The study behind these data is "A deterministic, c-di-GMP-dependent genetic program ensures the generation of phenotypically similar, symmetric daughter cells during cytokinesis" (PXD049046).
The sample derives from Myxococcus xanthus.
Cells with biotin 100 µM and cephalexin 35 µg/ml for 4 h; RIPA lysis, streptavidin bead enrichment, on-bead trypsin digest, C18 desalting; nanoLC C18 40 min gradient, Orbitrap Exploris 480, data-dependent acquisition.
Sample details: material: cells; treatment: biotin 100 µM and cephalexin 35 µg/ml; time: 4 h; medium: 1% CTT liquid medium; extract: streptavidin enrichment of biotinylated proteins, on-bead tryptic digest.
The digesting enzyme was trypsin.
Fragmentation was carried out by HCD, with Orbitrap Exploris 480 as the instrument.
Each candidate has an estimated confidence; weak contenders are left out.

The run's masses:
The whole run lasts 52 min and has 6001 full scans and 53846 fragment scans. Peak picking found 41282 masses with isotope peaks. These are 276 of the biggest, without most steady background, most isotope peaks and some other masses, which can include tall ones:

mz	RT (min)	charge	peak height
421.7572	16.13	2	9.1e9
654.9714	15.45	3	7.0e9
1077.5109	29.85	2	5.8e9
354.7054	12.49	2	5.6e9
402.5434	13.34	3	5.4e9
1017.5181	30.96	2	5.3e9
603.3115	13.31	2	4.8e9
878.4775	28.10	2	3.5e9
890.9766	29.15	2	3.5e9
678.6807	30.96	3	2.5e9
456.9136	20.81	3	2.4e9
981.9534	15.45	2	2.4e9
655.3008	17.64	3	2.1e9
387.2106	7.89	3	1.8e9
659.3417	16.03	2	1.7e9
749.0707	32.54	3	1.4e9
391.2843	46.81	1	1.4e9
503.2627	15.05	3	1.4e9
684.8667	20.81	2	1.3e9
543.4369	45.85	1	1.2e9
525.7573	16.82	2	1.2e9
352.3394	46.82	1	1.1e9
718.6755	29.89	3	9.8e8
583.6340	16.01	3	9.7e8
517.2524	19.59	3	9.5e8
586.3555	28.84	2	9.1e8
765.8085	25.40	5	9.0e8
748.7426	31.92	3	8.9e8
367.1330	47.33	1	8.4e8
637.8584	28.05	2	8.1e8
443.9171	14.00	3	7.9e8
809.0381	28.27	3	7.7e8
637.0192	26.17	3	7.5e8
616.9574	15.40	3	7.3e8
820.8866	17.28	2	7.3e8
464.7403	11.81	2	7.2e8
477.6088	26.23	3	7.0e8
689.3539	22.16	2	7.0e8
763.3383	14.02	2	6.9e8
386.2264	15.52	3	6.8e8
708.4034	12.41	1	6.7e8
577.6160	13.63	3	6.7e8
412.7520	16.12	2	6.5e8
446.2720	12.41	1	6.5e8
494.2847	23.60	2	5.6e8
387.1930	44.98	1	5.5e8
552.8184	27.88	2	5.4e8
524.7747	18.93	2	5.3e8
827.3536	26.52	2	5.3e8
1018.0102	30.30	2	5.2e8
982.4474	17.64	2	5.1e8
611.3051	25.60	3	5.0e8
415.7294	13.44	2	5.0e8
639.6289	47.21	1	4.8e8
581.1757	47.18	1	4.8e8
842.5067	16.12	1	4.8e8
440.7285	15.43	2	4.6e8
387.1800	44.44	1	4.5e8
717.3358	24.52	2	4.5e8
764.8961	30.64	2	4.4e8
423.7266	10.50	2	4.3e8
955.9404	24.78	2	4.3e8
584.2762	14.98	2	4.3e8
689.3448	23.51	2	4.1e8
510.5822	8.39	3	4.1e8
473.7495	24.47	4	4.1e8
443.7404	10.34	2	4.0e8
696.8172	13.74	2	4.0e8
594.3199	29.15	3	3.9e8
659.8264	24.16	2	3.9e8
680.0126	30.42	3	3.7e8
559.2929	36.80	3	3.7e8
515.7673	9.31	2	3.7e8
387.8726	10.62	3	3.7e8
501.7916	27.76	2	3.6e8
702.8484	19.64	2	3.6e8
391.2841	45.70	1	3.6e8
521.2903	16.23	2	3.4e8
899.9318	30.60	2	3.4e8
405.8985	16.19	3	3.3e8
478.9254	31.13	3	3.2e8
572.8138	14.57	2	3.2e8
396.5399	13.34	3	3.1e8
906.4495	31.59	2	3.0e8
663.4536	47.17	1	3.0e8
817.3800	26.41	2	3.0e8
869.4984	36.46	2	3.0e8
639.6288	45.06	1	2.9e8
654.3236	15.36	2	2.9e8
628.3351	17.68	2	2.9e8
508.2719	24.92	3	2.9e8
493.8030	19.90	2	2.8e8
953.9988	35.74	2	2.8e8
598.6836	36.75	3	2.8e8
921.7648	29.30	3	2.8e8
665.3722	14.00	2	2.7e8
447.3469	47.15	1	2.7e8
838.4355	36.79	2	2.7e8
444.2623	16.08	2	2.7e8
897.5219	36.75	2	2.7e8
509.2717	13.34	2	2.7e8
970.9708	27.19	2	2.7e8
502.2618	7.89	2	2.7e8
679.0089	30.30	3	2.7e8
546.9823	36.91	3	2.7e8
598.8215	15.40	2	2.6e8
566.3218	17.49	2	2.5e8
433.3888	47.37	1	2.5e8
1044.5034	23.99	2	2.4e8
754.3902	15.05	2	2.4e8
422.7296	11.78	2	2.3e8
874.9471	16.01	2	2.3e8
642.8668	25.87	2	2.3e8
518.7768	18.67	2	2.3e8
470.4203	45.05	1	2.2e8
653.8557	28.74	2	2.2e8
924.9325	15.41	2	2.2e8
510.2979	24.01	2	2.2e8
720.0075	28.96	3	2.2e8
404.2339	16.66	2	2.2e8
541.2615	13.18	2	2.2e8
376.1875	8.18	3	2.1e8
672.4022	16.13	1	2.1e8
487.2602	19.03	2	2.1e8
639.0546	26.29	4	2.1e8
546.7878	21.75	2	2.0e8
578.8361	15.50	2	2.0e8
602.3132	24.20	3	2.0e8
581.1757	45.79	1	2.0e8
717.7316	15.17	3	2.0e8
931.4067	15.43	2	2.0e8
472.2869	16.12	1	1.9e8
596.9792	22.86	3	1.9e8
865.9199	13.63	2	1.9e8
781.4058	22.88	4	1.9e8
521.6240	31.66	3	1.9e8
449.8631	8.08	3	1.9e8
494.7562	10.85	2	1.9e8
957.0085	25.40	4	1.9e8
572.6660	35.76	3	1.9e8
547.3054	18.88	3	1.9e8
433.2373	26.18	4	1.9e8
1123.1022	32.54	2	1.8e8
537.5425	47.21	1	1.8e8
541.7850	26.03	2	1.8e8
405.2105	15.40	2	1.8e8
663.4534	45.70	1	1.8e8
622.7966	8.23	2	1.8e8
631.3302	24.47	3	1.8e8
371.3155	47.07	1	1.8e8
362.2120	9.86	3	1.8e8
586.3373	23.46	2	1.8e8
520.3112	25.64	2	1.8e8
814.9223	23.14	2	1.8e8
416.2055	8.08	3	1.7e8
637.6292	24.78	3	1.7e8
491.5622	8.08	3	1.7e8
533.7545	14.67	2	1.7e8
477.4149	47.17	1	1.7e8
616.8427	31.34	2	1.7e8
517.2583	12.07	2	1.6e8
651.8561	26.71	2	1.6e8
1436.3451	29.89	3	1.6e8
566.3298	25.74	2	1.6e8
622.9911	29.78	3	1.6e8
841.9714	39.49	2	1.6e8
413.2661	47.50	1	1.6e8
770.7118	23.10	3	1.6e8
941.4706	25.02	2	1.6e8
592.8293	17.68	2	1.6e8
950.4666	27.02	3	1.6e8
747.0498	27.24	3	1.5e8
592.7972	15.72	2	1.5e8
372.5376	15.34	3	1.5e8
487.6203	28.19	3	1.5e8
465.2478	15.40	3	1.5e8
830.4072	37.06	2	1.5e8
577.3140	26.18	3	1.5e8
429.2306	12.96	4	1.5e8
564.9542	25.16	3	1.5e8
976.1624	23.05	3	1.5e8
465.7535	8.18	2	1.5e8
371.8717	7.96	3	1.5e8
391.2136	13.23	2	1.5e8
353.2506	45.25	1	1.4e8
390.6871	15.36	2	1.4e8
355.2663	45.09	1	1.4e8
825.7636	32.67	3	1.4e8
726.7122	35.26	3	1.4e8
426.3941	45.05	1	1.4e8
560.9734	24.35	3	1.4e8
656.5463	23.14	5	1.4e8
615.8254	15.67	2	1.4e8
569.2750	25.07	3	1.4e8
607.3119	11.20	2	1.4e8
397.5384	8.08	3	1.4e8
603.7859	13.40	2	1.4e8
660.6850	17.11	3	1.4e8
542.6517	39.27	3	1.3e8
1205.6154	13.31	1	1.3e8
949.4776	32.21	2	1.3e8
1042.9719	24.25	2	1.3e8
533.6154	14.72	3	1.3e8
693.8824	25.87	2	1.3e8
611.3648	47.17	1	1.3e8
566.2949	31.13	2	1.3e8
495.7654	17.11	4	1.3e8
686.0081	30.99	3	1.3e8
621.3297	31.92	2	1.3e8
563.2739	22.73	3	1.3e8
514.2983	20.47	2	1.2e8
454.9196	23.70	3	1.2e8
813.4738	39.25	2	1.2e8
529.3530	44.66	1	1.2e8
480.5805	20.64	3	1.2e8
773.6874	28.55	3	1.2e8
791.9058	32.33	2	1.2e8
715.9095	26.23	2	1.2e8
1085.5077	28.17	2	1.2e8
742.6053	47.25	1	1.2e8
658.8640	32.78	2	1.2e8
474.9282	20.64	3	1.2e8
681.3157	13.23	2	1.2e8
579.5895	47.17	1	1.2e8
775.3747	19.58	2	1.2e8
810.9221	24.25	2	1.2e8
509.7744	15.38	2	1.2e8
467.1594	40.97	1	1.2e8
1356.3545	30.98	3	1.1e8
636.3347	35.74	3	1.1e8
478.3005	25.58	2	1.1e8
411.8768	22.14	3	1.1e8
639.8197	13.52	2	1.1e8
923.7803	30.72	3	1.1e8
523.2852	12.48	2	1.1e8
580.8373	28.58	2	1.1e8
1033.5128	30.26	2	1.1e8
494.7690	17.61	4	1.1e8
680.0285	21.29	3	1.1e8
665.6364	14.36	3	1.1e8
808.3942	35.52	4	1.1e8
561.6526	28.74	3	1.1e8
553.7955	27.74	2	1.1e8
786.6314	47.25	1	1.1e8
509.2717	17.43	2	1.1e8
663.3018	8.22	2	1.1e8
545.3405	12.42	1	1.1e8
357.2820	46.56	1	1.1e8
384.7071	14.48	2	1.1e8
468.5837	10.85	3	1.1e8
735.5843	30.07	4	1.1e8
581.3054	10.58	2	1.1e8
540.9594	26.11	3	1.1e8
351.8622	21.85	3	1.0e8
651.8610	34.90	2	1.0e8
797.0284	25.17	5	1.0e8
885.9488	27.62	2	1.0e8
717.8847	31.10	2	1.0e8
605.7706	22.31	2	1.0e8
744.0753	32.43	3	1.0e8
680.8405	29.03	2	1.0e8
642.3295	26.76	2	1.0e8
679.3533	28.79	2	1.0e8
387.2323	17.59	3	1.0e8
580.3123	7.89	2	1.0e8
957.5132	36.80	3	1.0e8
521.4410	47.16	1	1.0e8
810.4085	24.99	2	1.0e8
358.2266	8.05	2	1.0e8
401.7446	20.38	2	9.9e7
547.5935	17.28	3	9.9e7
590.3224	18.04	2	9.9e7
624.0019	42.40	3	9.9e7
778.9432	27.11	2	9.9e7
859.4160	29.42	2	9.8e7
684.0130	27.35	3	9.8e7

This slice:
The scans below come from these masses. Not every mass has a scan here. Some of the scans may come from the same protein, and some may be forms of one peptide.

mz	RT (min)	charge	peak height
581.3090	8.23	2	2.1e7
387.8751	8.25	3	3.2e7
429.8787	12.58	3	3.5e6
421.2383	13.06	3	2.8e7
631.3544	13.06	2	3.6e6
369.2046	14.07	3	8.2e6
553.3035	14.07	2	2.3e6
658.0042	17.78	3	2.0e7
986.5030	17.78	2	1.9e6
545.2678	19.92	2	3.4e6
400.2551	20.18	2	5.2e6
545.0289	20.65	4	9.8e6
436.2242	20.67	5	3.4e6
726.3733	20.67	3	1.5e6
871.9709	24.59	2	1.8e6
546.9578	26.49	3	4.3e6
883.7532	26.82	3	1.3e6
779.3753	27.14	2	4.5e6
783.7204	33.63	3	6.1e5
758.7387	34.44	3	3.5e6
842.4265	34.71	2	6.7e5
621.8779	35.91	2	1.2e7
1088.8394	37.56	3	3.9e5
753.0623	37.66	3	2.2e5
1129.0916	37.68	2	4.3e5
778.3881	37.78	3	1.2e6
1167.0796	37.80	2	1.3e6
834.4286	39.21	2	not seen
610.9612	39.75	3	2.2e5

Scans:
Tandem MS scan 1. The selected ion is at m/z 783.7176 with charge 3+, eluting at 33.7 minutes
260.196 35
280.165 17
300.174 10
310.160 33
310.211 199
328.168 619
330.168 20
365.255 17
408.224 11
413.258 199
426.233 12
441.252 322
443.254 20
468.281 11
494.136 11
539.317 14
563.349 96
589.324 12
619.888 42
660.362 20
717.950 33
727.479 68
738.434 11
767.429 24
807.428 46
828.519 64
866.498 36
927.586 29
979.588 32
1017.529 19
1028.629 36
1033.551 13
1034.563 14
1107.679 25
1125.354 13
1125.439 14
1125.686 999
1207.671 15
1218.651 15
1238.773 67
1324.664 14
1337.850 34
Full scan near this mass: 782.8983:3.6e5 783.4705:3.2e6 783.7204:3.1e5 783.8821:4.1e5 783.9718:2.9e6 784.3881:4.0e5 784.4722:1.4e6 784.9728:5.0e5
Labelled peaks:
- y7, 807.43
- y2, 260.20
- y6, 660.36
- y9-NH3, 1017.53
- y11, 1218.65
- y9, 1034.56
- b6, 539.32
- y5, 589.32
- b5, 426.23
- b5-H2O, 408.22
First choice: AGPSLIVAM[Oxidation]C[Carbamidomethyl]DPSNIFAVDDLK, probability 90%
From: Type IV pilus assembly ATPase PilB (pilB, Q1D098)
Another precursor seems to contribute: MPVIPTVTPTGLVLK (2+, m/z 783.47): b3 328.17, b4 441.25, y7 727.48, y8 828.52, y12 1238.77, y13 1337.85

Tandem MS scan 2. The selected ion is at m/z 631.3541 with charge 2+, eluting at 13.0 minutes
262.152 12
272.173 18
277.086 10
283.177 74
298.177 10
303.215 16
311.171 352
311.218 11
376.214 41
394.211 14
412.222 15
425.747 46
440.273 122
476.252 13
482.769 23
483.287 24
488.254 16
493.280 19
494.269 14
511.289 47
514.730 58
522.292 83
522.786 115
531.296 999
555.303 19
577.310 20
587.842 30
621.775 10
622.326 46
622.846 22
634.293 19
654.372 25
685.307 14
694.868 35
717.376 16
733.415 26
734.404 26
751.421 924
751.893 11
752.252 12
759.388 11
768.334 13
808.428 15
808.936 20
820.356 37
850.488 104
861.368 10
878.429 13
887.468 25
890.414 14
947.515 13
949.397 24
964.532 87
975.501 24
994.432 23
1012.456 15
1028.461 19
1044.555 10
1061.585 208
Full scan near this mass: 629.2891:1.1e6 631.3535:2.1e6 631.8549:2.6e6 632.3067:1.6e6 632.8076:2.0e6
Labelled peaks:
- y9(2+), 531.30
- y6, 751.42
- PNV internal, 311.17
- y9, 1061.59
- y3, 440.27
- y9-NH3(2+), 522.79
- y7, 850.49
- y8, 964.53
- y9-H2O(2+), 522.29
- b5, 511.29
- y7(2+), 425.75
- y6(2+), 376.21
- y10(2+), 587.84
- y6-H2O, 733.42
- y6-NH3, 734.40
- y5, 654.37
- y8(2+), 482.77
- prec-NH3(2+), 622.85
- PVDHK internal, 577.31
- y4, 555.30
- b5-H2O, 493.28
- y2, 303.22
- b4, 412.22
- b4-H2O, 394.21
- y8-NH3, 947.52
- b3, 298.18
- y9-NH3, 1044.56
First choice: SLPNVPVDHKR, probability 99%
From: Dihydrolipoyl dehydrogenase (lpdA, Q1D4M9)

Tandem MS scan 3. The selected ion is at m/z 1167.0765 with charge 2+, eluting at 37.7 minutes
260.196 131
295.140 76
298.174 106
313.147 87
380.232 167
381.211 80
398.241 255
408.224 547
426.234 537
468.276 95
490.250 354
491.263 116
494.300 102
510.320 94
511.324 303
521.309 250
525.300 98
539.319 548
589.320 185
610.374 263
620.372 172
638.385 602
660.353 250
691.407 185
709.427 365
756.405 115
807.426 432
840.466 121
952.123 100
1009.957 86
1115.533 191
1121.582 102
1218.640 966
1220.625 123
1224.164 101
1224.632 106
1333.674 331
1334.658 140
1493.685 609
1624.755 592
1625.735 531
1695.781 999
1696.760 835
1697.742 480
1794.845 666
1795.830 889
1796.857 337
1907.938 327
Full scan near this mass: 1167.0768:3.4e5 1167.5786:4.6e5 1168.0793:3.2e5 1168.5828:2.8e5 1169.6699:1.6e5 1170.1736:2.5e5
Against scan 1, this peptide measures about 15.99 Da lighter. Recurring here: that scan's b5, b6, y2, y5, y6, y7 and y11.
Labelled peaks:
- y15, 1695.78
- y11, 1218.64
- y16, 1794.85
- y13, 1493.69
- b7, 638.39
- y14, 1624.76
- b6, 539.32
- b5-H2O, 408.22
- b5, 426.23
- y7, 807.43
- b8, 709.43
- y4, 490.25
- y12, 1333.67
- y17, 1907.94
- a6, 511.32
- a5, 398.24
- b6-H2O, 521.31
- y6, 660.35
- b11, 1115.53
- b8-H2O, 691.41
- y5, 589.32
- b7-H2O, 620.37
- y2, 260.20
- b9, 840.47
- PSL internal, 298.17
- y10, 1121.58
- b4, 313.15
- b4-H2O, 295.14
First choice: AGPSLIVAMC[Carbamidomethyl]DPSNIFAVDDLK, probability 99%
From: Type IV pilus assembly ATPase PilB (pilB, Q1D098)

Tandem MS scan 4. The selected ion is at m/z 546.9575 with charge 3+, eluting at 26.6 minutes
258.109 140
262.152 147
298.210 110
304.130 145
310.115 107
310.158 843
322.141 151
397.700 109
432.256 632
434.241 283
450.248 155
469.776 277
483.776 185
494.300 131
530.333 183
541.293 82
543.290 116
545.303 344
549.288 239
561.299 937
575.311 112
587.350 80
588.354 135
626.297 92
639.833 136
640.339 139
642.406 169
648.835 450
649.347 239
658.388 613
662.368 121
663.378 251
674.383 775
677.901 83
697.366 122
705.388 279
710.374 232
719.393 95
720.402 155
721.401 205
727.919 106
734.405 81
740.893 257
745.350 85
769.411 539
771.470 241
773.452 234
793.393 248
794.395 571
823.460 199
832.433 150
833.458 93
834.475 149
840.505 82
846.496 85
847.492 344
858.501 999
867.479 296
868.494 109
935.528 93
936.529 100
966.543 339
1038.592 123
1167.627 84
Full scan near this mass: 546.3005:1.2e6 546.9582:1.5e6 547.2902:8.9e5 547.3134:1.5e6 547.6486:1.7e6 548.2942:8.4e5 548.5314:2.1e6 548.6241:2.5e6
Labelled peaks:
- y14(2+), 769.41
- y11(2+), 648.84
- y12(2+), 705.39
- y13(2+), 740.89
- y6, 710.37
- y7, 823.46
- y11-H2O(2+) iso1, 640.34
- y11-H2O(2+), 639.83
- y4, 494.30
- y9, 1038.59
- y10-H2O(2+), 575.31
- y10, 1167.63
- prec-NH3(3+), 541.29
First choice: TGAIEESKLTDFLSK, probability 99%
From: Type IV pilus assembly ATPase PilB (pilB, Q1D098)

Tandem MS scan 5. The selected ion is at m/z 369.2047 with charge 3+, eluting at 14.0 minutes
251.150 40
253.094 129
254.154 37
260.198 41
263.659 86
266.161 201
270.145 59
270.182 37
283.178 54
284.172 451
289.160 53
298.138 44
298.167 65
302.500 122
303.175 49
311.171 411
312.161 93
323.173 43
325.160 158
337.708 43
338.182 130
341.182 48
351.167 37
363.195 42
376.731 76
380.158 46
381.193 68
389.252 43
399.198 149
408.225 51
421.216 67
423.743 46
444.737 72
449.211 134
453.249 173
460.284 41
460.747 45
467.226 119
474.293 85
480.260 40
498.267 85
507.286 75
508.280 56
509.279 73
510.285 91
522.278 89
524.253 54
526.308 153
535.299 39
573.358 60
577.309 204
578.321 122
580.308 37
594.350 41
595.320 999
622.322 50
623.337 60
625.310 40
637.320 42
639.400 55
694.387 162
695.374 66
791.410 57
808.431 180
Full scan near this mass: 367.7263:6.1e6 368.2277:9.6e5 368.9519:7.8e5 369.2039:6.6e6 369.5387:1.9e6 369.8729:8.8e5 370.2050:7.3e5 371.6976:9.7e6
Against scan 2, the neutral mass is about 156.10 Da lighter. Shifted by that mass, divided by the ion's charge: scan 2's y3 to 284.17 (y2 here), y4 to 399.20 (y3 here), y5 to 498.27 (y4 here), y6 to 595.32 (y5 here), y6(2+) to 298.17 (y5(2+) here).
Labelled peaks:
- y5, 595.32
- y2, 284.17
- PNV internal, 311.17
- y5-H2O, 577.31
- y2-H2O, 266.16
- y7, 808.43
- y8(2+), 453.25
- y6, 694.39
- y3, 399.20
- PVDH internal, 449.21
- DH internal, 253.09
- y8(3+), 302.50
- y4, 498.27
- y8-NH3(2+), 444.74
- y3-H2O, 381.19
- y5(2+), 298.17
- y7-NH3, 791.41
- y5-H2O(2+), 289.16
- PNVP internal, 408.23
- PNVPVD internal, 622.32
- prec-H2O(3+), 363.20
- y4-H2O, 480.26
- a3, 270.18
First choice: SLPNVPVDHK, probability 99%
From: Dihydrolipoyl dehydrogenase (lpdA, Q1D4M9)

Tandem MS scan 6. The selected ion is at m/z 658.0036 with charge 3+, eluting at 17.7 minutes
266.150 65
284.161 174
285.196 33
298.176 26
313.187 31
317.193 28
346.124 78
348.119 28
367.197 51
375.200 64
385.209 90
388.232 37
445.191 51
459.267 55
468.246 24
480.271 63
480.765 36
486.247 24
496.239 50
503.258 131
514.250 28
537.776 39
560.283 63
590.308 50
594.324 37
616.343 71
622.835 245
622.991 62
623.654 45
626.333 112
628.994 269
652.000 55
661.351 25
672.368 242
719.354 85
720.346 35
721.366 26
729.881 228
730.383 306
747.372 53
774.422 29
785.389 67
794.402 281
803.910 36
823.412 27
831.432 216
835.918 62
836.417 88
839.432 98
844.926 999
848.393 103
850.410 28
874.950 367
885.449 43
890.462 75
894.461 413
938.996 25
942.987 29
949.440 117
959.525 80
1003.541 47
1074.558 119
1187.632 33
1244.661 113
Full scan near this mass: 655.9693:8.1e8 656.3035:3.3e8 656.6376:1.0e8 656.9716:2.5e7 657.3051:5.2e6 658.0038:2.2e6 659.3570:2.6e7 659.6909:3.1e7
Labelled peaks:
- y15(2+), 844.93
- y16(2+), 894.46
- y6, 730.38
- y14(2+), 794.40
- y17(3+), 628.99
- y11(2+), 622.84
- y12(2+), 672.37
- y13(2+), 729.88
- y7, 831.43
- b3, 284.16
- y4, 503.26
- y9, 1074.56
- y11, 1244.66
- b4, 385.21
- y15-NH3(2+), 836.42
- y8, 959.53
- TED internal, 346.12
- y5, 616.34
- y14-H2O(2+), 785.39
- b3-H2O, 266.15
- y3, 375.20
- y8(2+), 480.27
- y15-H2O(2+), 835.92
- prec-H2O(3+), 652.00
- VTED internal, 445.19
- b4-H2O, 367.20
- b5-H2O, 496.24
- y16-H2O(2+), 885.45
- y9(2+), 537.78
- y10(2+), 594.32
- y10, 1187.63
- IQA internal, 313.19
- y17(2+), 942.99
- b5, 514.25
- y13-NH3(2+), 721.37
- PVT internal, 298.18
First choice: SPVTEDVGLDKTNIQAER, probability 99%
From: Dihydrolipoyl dehydrogenase (lpdA, Q1D4M9)

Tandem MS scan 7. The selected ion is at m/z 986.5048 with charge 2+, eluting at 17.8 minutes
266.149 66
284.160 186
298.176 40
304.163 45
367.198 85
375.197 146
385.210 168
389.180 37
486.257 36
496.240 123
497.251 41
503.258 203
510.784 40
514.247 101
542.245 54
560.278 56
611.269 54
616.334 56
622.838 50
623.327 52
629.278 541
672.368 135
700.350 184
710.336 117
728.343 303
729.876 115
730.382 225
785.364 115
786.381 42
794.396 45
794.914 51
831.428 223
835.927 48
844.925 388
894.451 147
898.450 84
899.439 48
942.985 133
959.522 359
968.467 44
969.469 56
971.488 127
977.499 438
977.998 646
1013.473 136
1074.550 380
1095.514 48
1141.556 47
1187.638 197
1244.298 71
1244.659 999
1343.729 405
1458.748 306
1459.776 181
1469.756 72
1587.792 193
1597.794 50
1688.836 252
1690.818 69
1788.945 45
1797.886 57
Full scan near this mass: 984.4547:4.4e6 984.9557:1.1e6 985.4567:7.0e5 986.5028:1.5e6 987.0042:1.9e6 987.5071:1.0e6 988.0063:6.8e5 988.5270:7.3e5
Same neutral mass as scan 6, at another charge and at about the same time. The peaks in common include that scan's y11, y11(2+), y12(2+), y13(2+), y14(2+), y15(2+), y16(2+) and y17(2+).
Labelled peaks:
- y11, 1244.66
- prec-NH3(2+), 978.00
- b6, 629.28
- prec-H2O(2+), 977.50
- y12, 1343.73
- y15(2+), 844.93
- y9, 1074.55
- y8, 959.52
- y13, 1458.75
- b7, 728.34
- y15, 1688.84
- y6, 730.38
- y7, 831.43
- y4, 503.26
- y10, 1187.64
- y14, 1587.79
- b3, 284.16
- a7, 700.35
- b4, 385.21
- y16(2+), 894.45
- y3, 375.20
- b10, 1013.47
- y12(2+), 672.37
- y17(2+), 942.99
- b5-H2O, 496.24
- b7-H2O, 710.34
- y13(2+), 729.88
- b8, 785.36
- b5, 514.25
- b4-H2O, 367.20
- b9, 898.45
- b14, 1469.76
- b3-H2O, 266.15
- b17, 1797.89
- y5, 616.33
- PVTED internal, 542.25
- b6-H2O, 611.27
- y11(2+), 622.84
- b15, 1597.79
- y15-H2O(2+), 835.93
- b17(2+), 899.44
- b11, 1141.56
- y14(2+), 794.40
- y2, 304.16
- PVT internal, 298.18
- a5, 486.26
First choice: SPVTEDVGLDKTNIQAER, probability 99%
From: Dihydrolipoyl dehydrogenase (lpdA, Q1D4M9)

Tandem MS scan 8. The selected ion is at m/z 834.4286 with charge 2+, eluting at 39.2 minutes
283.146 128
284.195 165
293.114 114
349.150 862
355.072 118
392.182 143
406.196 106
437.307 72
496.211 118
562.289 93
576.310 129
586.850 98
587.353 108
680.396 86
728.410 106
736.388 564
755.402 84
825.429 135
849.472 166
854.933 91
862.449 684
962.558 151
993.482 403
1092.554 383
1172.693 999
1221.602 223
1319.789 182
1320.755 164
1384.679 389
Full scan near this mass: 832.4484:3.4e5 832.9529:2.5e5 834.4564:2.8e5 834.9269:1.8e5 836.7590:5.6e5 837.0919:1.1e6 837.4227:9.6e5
Labelled peaks:
- y7, 862.45
- y8, 993.48
- y11, 1384.68
- y9, 1092.55
- y10, 1221.60
- b3, 284.20
- YEV internal, 392.18
- prec-H2O(2+), 825.43
- b5, 576.31
- IYE internal, 406.20
First choice: VAIYEVMPFWDGLK, probability 90%
From: Type IV pilus assembly ATPase PilB (pilB, Q1D098)
Another precursor seems to contribute: NAYFPLLIPESYLK (2+, m/z 834.45): b3 349.15, y6 736.39, y7 849.47, y8 962.56, y10 1172.69

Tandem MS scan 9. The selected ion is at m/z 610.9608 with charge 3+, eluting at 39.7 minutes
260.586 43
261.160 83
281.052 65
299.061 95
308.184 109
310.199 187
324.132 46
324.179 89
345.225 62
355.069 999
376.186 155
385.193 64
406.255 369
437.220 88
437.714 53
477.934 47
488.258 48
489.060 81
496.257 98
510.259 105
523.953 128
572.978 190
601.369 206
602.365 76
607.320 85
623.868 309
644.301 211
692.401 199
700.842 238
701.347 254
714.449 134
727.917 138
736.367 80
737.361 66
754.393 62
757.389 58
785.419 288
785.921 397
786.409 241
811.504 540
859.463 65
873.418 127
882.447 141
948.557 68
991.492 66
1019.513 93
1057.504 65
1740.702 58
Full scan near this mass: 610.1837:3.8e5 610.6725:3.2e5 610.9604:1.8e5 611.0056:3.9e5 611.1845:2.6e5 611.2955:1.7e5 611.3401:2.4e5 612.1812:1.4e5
Labelled peaks:
- y12(2+) iso1, 701.35
- y12(2+), 700.84
- y11(2+), 644.30
- y7, 873.42
- y7(2+), 437.22
- y5, 607.32
- y6, 736.37
- y3, 345.23
- y13(2+), 757.39
First choice: EMGLLDDALHEFDVAR, probability 90%
From: Tetratricopeptide repeat protein (BHS09_28850, A0AAE6G458)
Another precursor seems to contribute: LFDAHGLGAHPLAELLR (3+, m/z 610.67): b2 261.16, b3 376.19, y5 601.37, y6 714.45, b7 754.39, y7 811.50, b9 882.45, b10 1019.51

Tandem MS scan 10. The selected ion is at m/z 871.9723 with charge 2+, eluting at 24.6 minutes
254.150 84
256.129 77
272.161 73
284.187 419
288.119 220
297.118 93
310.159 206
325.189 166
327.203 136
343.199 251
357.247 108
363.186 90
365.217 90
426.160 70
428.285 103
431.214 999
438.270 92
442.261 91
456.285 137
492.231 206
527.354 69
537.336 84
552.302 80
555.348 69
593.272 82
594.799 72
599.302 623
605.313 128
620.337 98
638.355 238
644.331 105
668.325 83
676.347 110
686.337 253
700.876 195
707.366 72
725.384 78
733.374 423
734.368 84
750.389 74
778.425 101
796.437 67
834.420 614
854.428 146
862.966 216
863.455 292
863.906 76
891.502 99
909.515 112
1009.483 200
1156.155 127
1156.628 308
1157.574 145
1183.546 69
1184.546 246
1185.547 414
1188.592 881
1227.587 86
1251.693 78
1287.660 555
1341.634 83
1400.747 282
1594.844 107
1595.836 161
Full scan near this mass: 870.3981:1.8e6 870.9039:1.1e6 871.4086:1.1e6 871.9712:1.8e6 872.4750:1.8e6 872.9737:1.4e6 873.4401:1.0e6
Labelled peaks:
- y9, 1188.59
- y8, 834.42
- y10, 1287.66
- y7, 733.37
- prec-NH3(2+), 863.46
- y11, 1400.75
- b4, 343.20
- prec-H2O(2+), 862.97
- y4, 492.23
- y11(2+), 700.88
- b4-H2O, 325.19
- b5, 456.29
- y5, 605.31
- b7, 909.52
- y6, 676.35
- y10(2+), 644.33
- a5, 428.29
- b7-H2O, 891.50
- b5-H2O, 438.27
- y3, 363.19
- b6-H2O, 537.34
- b3-H2O, 254.15
- b11, 1251.69
- b3, 272.16
- y9(2+), 594.80
- b6, 555.35
- a6, 527.35
First choice: IGTALVK[Biotin]TGAIEESK, probability 90%
From: Type IV pilus assembly ATPase PilB (pilB, Q1D098)

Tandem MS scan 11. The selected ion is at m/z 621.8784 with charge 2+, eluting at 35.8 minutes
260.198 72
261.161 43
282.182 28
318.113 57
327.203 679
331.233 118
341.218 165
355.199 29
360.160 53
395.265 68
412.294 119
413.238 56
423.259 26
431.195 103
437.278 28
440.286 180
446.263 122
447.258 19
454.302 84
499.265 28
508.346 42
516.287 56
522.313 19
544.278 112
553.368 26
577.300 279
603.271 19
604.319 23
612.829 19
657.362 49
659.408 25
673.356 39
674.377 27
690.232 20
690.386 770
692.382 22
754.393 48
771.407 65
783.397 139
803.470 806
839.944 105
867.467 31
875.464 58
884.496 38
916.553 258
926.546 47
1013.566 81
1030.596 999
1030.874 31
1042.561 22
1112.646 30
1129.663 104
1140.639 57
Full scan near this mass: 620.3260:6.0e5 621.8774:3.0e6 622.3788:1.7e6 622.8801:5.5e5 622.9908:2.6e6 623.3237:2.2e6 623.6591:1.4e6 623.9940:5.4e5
Labelled peaks:
- y9, 1030.60
- y7, 803.47
- y6, 690.39
- b3, 327.20
- y5, 577.30
- y8, 916.55
- b4, 440.29
- NLI internal, 341.22
- y4, 446.26
- a4, 412.29
- y3, 331.23
- y10, 1129.66
- LMDA internal, 431.20
- NLIL internal, 454.30
- y9-NH3, 1013.57
- y2, 260.20
- MDA internal, 318.11
- LMD internal, 360.16
- y6-NH3, 673.36
- y10-NH3, 1112.65
- b5, 553.37
- b4-NH3, 423.26
First choice: LVNLILMDAIK, probability 99%
From: Type IV pilus assembly ATPase PilB (pilB, Q1D098)

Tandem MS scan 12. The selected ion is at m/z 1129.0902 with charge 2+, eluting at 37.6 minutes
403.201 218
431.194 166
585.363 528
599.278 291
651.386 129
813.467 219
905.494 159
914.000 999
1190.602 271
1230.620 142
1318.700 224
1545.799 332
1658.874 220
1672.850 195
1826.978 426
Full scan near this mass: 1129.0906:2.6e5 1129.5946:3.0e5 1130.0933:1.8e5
Labelled peaks:
- y16(2+), 914.00
- y5, 585.36
- y16, 1826.98
- y13, 1545.80
- b6, 599.28
- y10, 1190.60
- y11, 1318.70
- y14, 1658.87
- y7, 813.47
- a4, 403.20
- b15, 1672.85
- b4, 431.19
- y16-NH3(2+), 905.49
First choice: [Gln->pyro-Glu]-QYGVPAINLKDFDVEPDIIK, probability 90%
From: Type IV pilus assembly ATPase PilB (pilB, Q1D098)

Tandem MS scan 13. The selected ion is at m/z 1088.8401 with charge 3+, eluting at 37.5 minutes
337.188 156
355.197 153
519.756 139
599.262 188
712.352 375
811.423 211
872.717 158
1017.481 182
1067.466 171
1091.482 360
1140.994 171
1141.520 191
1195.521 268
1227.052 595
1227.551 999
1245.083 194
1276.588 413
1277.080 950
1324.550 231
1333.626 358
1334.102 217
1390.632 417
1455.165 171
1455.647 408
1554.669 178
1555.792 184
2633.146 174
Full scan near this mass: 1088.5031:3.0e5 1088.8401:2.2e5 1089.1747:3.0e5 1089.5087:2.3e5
Labelled peaks:
- y22(2+) iso1, 1227.55
- y23(2+) iso1, 1277.08
- y22(2+), 1227.05
- y25(2+), 1390.63
- y23(2+), 1276.59
- b7, 712.35
- y19(2+), 1091.48
- y10, 1195.52
- y11, 1324.55
- b8, 811.42
- b22-NH3(2+), 1141.52
- b6, 599.26
- y26(2+), 1455.17
- b4-H2O, 337.19
- b4, 355.20
First choice: GPSLEDIVGDVGDDIEVTKEETENIDEM[Oxidation]AK selected as M+1, probability 90%
From: Type IV pilus assembly ATPase PilB (pilB, Q1D098)

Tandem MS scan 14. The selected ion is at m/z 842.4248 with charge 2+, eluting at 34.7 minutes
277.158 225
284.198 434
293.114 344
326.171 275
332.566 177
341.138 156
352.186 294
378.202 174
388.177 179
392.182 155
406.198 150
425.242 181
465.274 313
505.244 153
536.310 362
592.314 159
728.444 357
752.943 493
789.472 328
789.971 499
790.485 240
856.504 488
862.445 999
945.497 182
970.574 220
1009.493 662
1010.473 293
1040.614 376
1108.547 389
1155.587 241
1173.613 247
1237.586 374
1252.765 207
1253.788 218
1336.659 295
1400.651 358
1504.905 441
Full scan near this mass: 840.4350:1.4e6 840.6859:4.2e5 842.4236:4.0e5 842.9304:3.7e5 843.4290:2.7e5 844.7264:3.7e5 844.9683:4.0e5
Against scan 8, this peptide measures about 15.99 Da heavier. Recurring here: that scan's b3 and y7. Shifted by that mass: scan 8's y8 to 1009.49, y9 to 1108.55, y10 to 1237.59, y11 to 1400.65.
Labelled peaks:
- y7, 862.45
- y8, 1009.49
- b3, 284.20
- y9, 1108.55
- y10, 1237.59
- y11, 1400.65
- y11-CH4SO, 1336.66
- YEV internal, 392.18
- y8(2+), 505.24
- IYE internal, 406.20
First choice: VAIYEVM[Oxidation]PFWDGLK, probability 90%
From: Type IV pilus assembly ATPase PilB (pilB, Q1D098)

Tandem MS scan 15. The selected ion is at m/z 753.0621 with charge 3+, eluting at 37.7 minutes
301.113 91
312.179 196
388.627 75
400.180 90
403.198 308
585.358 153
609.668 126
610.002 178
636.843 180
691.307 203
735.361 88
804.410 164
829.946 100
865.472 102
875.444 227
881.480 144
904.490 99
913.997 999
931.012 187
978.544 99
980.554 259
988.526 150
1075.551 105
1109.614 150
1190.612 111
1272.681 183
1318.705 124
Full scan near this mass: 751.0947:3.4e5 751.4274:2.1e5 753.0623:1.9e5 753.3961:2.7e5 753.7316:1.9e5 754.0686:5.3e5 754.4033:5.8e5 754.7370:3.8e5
Same neutral mass as scan 12, in a different charge state and at about the same time. Shared peaks include scan 12's y5, y10, y11 and y16(2+).
Labelled peaks:
- y16(2+), 914.00
- y5, 585.36
- y11, 1318.71
- y10, 1190.61
- y9, 1075.55
- y15(2+), 865.47
- y14(2+), 829.95
First choice: [Gln->pyro-Glu]-QYGVPAINLKDFDVEPDIIK, probability 90%
From: Type IV pilus assembly ATPase PilB (pilB, Q1D098)

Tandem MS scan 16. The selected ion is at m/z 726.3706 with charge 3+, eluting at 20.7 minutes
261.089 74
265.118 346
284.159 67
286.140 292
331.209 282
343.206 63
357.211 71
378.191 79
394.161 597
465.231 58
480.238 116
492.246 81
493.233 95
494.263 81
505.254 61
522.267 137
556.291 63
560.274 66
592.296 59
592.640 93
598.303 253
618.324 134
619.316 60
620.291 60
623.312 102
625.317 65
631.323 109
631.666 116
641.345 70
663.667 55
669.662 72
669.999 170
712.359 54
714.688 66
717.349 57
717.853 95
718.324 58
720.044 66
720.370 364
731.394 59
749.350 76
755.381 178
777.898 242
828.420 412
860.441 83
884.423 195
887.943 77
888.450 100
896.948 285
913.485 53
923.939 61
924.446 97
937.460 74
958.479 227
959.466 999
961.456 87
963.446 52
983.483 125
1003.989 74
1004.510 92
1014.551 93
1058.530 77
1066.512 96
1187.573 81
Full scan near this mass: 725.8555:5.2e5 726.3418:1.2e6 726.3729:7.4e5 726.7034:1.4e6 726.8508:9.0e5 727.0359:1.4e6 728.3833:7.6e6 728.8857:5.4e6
Labelled peaks:
- y16(2+), 828.42
- prec-H2O(3+), 720.37
- b3, 286.14
- y17(2+), 896.95
- y3, 331.21
- y15(2+), 777.90
- y8, 884.42
- y7, 755.38
- y19(3+) iso1, 670.00
- b5, 522.27
- y6, 618.32
- y9, 983.48
- y18(3+), 631.32
- b6, 623.31
- y17-NH3(2+), 888.45
- b18(2+) iso1, 924.45
- b11, 1066.51
- y9(2+), 492.25
- y7(2+), 378.19
- y17-H2O(2+), 887.94
- b8-H2O, 749.35
- b10, 937.46
- y19(2+), 1003.99
- y19(3+), 669.66
- VEK internal, 357.21
- y10(2+), 556.29
- b18(2+), 923.94
First choice: GIDVHTGSAVEKVEHTADGVR, probability 99%
From: Dihydrolipoyl dehydrogenase (lpdA, Q1D4M9)

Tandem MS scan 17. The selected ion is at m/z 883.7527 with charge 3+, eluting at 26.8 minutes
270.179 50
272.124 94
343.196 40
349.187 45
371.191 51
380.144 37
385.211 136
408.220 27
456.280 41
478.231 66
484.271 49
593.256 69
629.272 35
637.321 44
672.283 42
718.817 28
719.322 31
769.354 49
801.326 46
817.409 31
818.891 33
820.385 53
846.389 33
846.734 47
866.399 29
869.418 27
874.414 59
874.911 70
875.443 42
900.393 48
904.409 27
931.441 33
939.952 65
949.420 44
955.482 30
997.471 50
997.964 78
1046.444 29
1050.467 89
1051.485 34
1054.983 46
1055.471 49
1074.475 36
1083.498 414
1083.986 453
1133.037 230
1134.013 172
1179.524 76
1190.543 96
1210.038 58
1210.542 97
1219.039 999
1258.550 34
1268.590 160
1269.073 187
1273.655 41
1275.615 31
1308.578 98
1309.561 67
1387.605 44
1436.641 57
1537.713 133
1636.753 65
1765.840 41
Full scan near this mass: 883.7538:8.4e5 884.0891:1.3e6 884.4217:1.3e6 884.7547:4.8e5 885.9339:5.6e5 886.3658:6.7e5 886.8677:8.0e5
Labelled peaks:
- y22(2+), 1219.04
- y19(2+), 1083.50
- y20(2+), 1133.04
- y23(2+), 1268.59
- b4, 385.21
- y13, 1537.71
- y11, 1308.58
- y22-NH3(2+), 1210.54
- y21(2+), 1190.54
- VGD internal, 272.12
- y9, 1050.47
- y10, 1179.52
- y15-NH3(2+), 874.91
- y5, 593.26
- y4, 478.23
- y16(2+), 939.95
- y14, 1636.75
- y15-H2O(2+), 874.41
- y22-H2O(2+), 1210.04
- y12, 1436.64
- y7, 820.39
- VGDV internal, 371.19
- y17(2+), 997.47
- b3, 270.18
- y13(2+), 769.35
- b5, 484.27
- y18(2+), 1054.98
- y3, 349.19
- y8, 949.42
- y15, 1765.84
- a5, 456.28
- y19-H2O(2+), 1074.48
- y16-NH3(2+), 931.44
- y14(2+), 818.89
First choice: IVGDVGDDIEVTKEETENIDEMAK, probability 99%
From: Type IV pilus assembly ATPase PilB (pilB, Q1D098)

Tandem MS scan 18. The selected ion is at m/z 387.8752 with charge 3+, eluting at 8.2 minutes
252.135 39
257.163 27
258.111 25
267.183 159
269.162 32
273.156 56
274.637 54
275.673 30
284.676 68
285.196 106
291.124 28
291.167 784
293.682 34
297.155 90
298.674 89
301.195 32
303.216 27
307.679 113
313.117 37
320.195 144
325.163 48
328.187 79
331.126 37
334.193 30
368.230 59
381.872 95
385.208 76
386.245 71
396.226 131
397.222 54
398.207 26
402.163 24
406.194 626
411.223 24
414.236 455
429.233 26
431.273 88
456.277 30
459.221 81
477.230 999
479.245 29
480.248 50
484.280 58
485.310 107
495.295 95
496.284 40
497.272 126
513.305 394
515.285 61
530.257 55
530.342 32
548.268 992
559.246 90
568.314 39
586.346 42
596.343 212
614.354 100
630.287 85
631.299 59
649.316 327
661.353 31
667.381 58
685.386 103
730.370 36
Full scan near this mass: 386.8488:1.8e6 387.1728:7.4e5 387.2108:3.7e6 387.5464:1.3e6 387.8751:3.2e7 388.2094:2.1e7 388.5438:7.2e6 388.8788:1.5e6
Labelled peaks:
- y5, 477.23
- y6, 548.27
- y3, 291.17
- y4, 406.19
- b4, 414.24
- b5, 513.31
- y7, 649.32
- b6-H2O, 596.34
- b3-H2O, 267.18
- b4-H2O, 396.23
- b6(2+), 307.68
- a5, 485.31
- b3, 285.20
- b7, 685.39
- b6, 614.35
- b5-H2O, 495.30
- prec-H2O(3+), 381.87
- b6-H2O(2+), 298.67
- y5-H2O, 459.22
- VEV internal, 328.19
- b7-H2O, 667.38
- y3-H2O, 273.16
- y6-H2O, 530.26
- y6(2+), 274.64
- y7(2+), 325.16
- ADGS internal, 331.13
- y8-H2O, 730.37
- b7-H2O(2+), 334.19
- VEVT internal, 429.23
- AAD internal, 258.11
First choice: GKVEVTAADGSK, probability 99%
From: Dihydrolipoyl dehydrogenase (lpdA, Q1D4M9)
Another precursor seems to contribute: RAESDAVQKR (3+, m/z 387.21): y2 303.22, y3 431.27, y4 530.34, b5 559.25, b6 630.29

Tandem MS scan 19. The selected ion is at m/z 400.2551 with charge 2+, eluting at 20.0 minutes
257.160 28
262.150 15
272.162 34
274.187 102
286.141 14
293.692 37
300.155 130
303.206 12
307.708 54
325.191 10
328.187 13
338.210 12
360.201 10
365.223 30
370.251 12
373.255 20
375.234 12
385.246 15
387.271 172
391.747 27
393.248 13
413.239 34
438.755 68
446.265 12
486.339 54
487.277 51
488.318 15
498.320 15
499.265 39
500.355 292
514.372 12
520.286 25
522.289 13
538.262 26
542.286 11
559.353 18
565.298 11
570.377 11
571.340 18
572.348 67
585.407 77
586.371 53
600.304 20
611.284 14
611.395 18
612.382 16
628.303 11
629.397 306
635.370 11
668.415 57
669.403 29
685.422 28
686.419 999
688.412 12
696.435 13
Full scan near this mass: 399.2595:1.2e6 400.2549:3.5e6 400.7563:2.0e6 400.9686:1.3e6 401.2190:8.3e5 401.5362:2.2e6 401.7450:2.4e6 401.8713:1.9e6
Labelled peaks:
- y6, 686.42
- y5, 629.40
- y4, 500.36
- y3, 387.27
- b3, 300.16
- y2, 274.19
- y6-H2O, 668.42
- a3, 272.16
- b4, 413.24
- y2-NH3, 257.16
- a4, 385.25
First choice: LGELLVR, probability 70%; else LGEILVR, probability 30%
From: Type IV pilus assembly ATPase PilB (pilB, Q1D098)

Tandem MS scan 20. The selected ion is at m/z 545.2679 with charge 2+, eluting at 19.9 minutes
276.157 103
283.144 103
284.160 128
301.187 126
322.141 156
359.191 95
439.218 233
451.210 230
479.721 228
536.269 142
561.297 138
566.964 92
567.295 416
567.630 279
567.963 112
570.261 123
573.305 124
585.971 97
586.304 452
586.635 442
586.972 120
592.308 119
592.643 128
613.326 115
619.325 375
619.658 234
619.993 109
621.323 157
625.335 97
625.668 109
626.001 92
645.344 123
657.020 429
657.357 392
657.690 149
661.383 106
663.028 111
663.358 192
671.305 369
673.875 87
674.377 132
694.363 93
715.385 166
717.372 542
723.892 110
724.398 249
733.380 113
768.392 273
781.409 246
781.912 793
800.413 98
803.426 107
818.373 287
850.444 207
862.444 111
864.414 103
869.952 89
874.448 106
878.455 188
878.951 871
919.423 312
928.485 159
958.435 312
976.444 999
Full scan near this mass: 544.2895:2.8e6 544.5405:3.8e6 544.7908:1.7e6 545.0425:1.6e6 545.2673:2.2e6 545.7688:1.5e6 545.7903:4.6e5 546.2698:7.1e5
Labelled peaks:
- y8, 976.44
- y5, 671.31
- y7, 919.42
- y8-H2O, 958.44
- y6, 818.37
- y3, 439.22
- y7-H2O(2+), 451.21
- y8-H2O(2+), 479.72
- y4, 570.26
- y2, 276.16
First choice: IGTFTMYEK, probability 99%
From: Type IV pilus assembly ATPase PilB (pilB, Q1D098)

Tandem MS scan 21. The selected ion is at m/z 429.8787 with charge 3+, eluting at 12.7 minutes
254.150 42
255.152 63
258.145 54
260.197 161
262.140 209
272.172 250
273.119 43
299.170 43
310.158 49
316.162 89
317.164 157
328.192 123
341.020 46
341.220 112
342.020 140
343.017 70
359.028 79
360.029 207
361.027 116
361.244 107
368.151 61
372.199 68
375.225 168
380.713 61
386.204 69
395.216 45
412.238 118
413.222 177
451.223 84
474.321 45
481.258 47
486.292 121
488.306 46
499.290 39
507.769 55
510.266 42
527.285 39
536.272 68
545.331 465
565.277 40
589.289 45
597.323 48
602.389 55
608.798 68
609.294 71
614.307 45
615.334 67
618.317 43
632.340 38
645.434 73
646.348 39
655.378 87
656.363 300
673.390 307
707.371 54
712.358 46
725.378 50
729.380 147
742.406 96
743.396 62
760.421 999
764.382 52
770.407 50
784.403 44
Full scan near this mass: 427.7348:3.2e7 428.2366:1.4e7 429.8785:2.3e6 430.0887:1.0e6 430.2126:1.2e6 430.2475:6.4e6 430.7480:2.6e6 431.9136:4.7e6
Labelled peaks:
- y7(2+), 451.22
- y10(2+) iso1, 609.29
- y4, 536.27
- y10(2+), 608.80
- y8(2+), 507.77
- y2-H2O, 258.15
- y6, 764.38
- y9(2+), 565.28
First choice: ASDIHVEPYEK, probability 90%
From: Type IV pilus assembly ATPase PilB (pilB, Q1D098)
Another precursor seems to contribute: VSQGLLDK (2+, m/z 430.25): y2 262.14, y3 375.23, y4 488.31, y5 545.33, y6 673.39, y7 760.42

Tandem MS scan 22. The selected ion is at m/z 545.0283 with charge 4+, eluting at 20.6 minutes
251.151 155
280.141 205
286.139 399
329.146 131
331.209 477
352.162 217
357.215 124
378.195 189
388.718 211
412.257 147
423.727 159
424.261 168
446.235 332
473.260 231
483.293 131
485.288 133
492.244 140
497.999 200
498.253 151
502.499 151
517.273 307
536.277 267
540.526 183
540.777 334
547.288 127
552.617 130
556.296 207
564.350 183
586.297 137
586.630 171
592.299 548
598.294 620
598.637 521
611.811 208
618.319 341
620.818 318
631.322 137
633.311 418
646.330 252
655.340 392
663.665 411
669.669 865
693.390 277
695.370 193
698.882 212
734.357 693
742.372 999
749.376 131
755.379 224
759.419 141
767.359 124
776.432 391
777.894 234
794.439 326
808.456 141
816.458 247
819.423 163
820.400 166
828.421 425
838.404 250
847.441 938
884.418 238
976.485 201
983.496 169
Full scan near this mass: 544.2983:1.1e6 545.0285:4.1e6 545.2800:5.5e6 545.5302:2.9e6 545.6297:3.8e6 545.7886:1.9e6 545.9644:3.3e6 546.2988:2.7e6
Same neutral mass as scan 16, in a different charge state and at about the same time. Recurring here: that scan's y8, y9, y9(2+), y10(2+), y15(2+), y16(2+), y18(3+) and y19(3+).
Labelled peaks:
- y19(3+), 669.67
- y17(3+), 598.29
- y3, 331.21
- y16(2+), 828.42
- b3, 286.14
- y6, 618.32
- prec-NH3(4+), 540.78
- y4, 446.24
- y11(2+), 620.82
- y5, 517.27
- b9, 838.40
- y8, 884.42
- y15(2+), 777.89
- y7, 755.38
- DVH internal, 352.16
- y11-H2O(2+), 611.81
- y10(2+), 556.30
- y7(2+), 378.20
- prec-H2O(4+), 540.53
- y9, 983.50
- b9-H2O, 820.40
- y16-H2O(2+), 819.42
- y19(4+), 502.50
- y9(2+), 492.24
- y18(3+), 631.32
- y14(2+), 749.38
- y16(3+), 552.62
- y10-H2O(2+), 547.29
- VEK internal, 357.22
- b8, 767.36
First choice: GIDVHTGSAVEKVEHTADGVR, probability 99%
From: Dihydrolipoyl dehydrogenase (lpdA, Q1D4M9)
Another precursor seems to contribute: HLVTLETVSGDAPAPK (3+, m/z 545.63): b2 251.15, y4 412.26, y5 483.29, b5 564.35, y7 655.34, b6 693.39, y8 742.37, b7 794.44

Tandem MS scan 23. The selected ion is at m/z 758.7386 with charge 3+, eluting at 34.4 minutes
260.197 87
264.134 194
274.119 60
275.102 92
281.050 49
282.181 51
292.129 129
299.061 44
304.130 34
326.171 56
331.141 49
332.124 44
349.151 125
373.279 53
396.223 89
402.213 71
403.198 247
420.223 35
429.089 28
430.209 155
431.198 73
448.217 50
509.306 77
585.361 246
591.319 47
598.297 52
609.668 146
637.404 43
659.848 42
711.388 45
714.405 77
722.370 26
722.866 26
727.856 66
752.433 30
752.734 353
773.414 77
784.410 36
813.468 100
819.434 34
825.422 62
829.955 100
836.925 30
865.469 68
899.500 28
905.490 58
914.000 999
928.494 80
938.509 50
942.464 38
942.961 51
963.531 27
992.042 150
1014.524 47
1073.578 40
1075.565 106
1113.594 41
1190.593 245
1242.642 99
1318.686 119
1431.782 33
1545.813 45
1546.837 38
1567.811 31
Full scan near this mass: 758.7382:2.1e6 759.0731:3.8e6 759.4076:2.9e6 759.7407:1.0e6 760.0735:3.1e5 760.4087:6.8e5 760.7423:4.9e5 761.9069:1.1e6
Compared with scan 12, the neutral mass is about 17.03 Da heavier. The peaks in common include that scan's y5, y7, y10, y11, y13 and y16(2+). Moved by the same mass: that scan's b4 to 448.22.
Labelled peaks:
- y16(2+), 914.00
- prec-H2O(3+), 752.73
- y5, 585.36
- y10, 1190.59
- a2, 264.13
- b4-H2O, 430.21
- y18(2+), 992.04
- b2, 292.13
- b3, 349.15
- y11, 1318.69
- y9, 1075.57
- y7, 813.47
- y14(2+), 829.96
- b2-NH3, 275.10
- PAIN internal, 396.22
- y2, 260.20
- y8, 928.49
- PAINL internal, 509.31
- y6, 714.41
- y13(2+), 773.41
- y15(2+), 865.47
- b8-H2O, 825.42
- b2-H2O, 274.12
- y16-NH3(2+), 905.49
- VEP internal, 326.17
- y3, 373.28
- b6-H2O, 598.30
- PAI internal, 282.18
- b17-NH3(2+), 942.96
- b9-H2O, 938.51
- b4, 448.22
- b3-H2O, 331.14
- b11-H2O(2+), 591.32
- b7-H2O, 711.39
- y13, 1545.81
- b3-NH3, 332.12
- PAINLK internal, 637.40
- y11(2+), 659.85
- y19(2+), 1073.58
- b17-H2O(2+), 942.46
- a4, 420.22
- y12, 1431.78
- y17(2+), 963.53
- b13-NH3(2+), 722.87
- b13-H2O(2+), 722.37
First choice: QYGVPAINLKDFDVEPDIIK, probability 99%
From: Type IV pilus assembly ATPase PilB (pilB, Q1D098)

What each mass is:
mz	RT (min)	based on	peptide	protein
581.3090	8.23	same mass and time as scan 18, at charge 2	GKVEVTAADGSK	lpdA
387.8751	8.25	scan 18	GKVEVTAADGSK	lpdA
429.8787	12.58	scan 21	ASDIHVEPYEK	pilB
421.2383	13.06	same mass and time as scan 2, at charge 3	SLPNVPVDHKR	lpdA
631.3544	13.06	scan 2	SLPNVPVDHKR	lpdA
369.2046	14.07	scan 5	SLPNVPVDHK	lpdA
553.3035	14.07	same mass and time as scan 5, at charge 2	SLPNVPVDHK	lpdA
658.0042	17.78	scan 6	SPVTEDVGLDKTNIQAER	lpdA
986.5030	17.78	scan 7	SPVTEDVGLDKTNIQAER	lpdA
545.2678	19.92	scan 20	IGTFTMYEK	pilB
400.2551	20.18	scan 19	LGELLVR (I or L uncertain)	pilB
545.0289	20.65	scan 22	GIDVHTGSAVEKVEHTADGVR	lpdA
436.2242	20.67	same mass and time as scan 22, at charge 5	GIDVHTGSAVEKVEHTADGVR	lpdA
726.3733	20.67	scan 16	GIDVHTGSAVEKVEHTADGVR	lpdA
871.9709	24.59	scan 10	IGTALVK[Biotin]TGAIEESK	pilB
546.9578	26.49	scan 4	TGAIEESKLTDFLSK	pilB
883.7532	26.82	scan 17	IVGDVGDDIEVTKEETENIDEMAK	pilB
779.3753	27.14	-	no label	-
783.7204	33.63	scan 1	AGPSLIVAM[Oxidation]C[Carbamidomethyl]DPSNIFAVDDLK	pilB
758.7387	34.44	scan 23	QYGVPAINLKDFDVEPDIIK	pilB
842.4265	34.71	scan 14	VAIYEVM[Oxidation]PFWDGLK	pilB
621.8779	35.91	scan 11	LVNLILMDAIK	pilB
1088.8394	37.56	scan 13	GPSLEDIVGDVGDDIEVTKEETENIDEM[Oxidation]AK selected as M+1	pilB
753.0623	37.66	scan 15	[Gln->pyro-Glu]-QYGVPAINLKDFDVEPDIIK	pilB
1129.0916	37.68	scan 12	[Gln->pyro-Glu]-QYGVPAINLKDFDVEPDIIK	pilB
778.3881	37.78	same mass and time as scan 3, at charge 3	AGPSLIVAMC[Carbamidomethyl]DPSNIFAVDDLK	pilB
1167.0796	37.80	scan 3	AGPSLIVAMC[Carbamidomethyl]DPSNIFAVDDLK	pilB
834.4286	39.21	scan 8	VAIYEVMPFWDGLK	pilB
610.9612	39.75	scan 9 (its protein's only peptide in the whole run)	EMGLLDDALHEFDVAR	Tetratricopeptide repeat protein (A0AAE6G458) (rests on one peptide)

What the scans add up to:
- Scans 1, 3, 4, 8, 10, 11, 12, 13, 14, 15, 17, 19, 20, 21 and 23: 11 peptides of Type IV pilus assembly ATPase PilB (pilB, Q1D098). These scans cover residues 5-11, 34-75, 93-114, 143-172, 182-192, 195-205, 479-487 and 502-515 of its 566 residues.
- Scans 2, 5, 6, 7, 16, 18 and 22: 5 peptides of Dihydrolipoyl dehydrogenase (lpdA, Q1D4M9). These scans cover residues 121-132, 150-160, 229-249 and 273-290 of its 465 residues.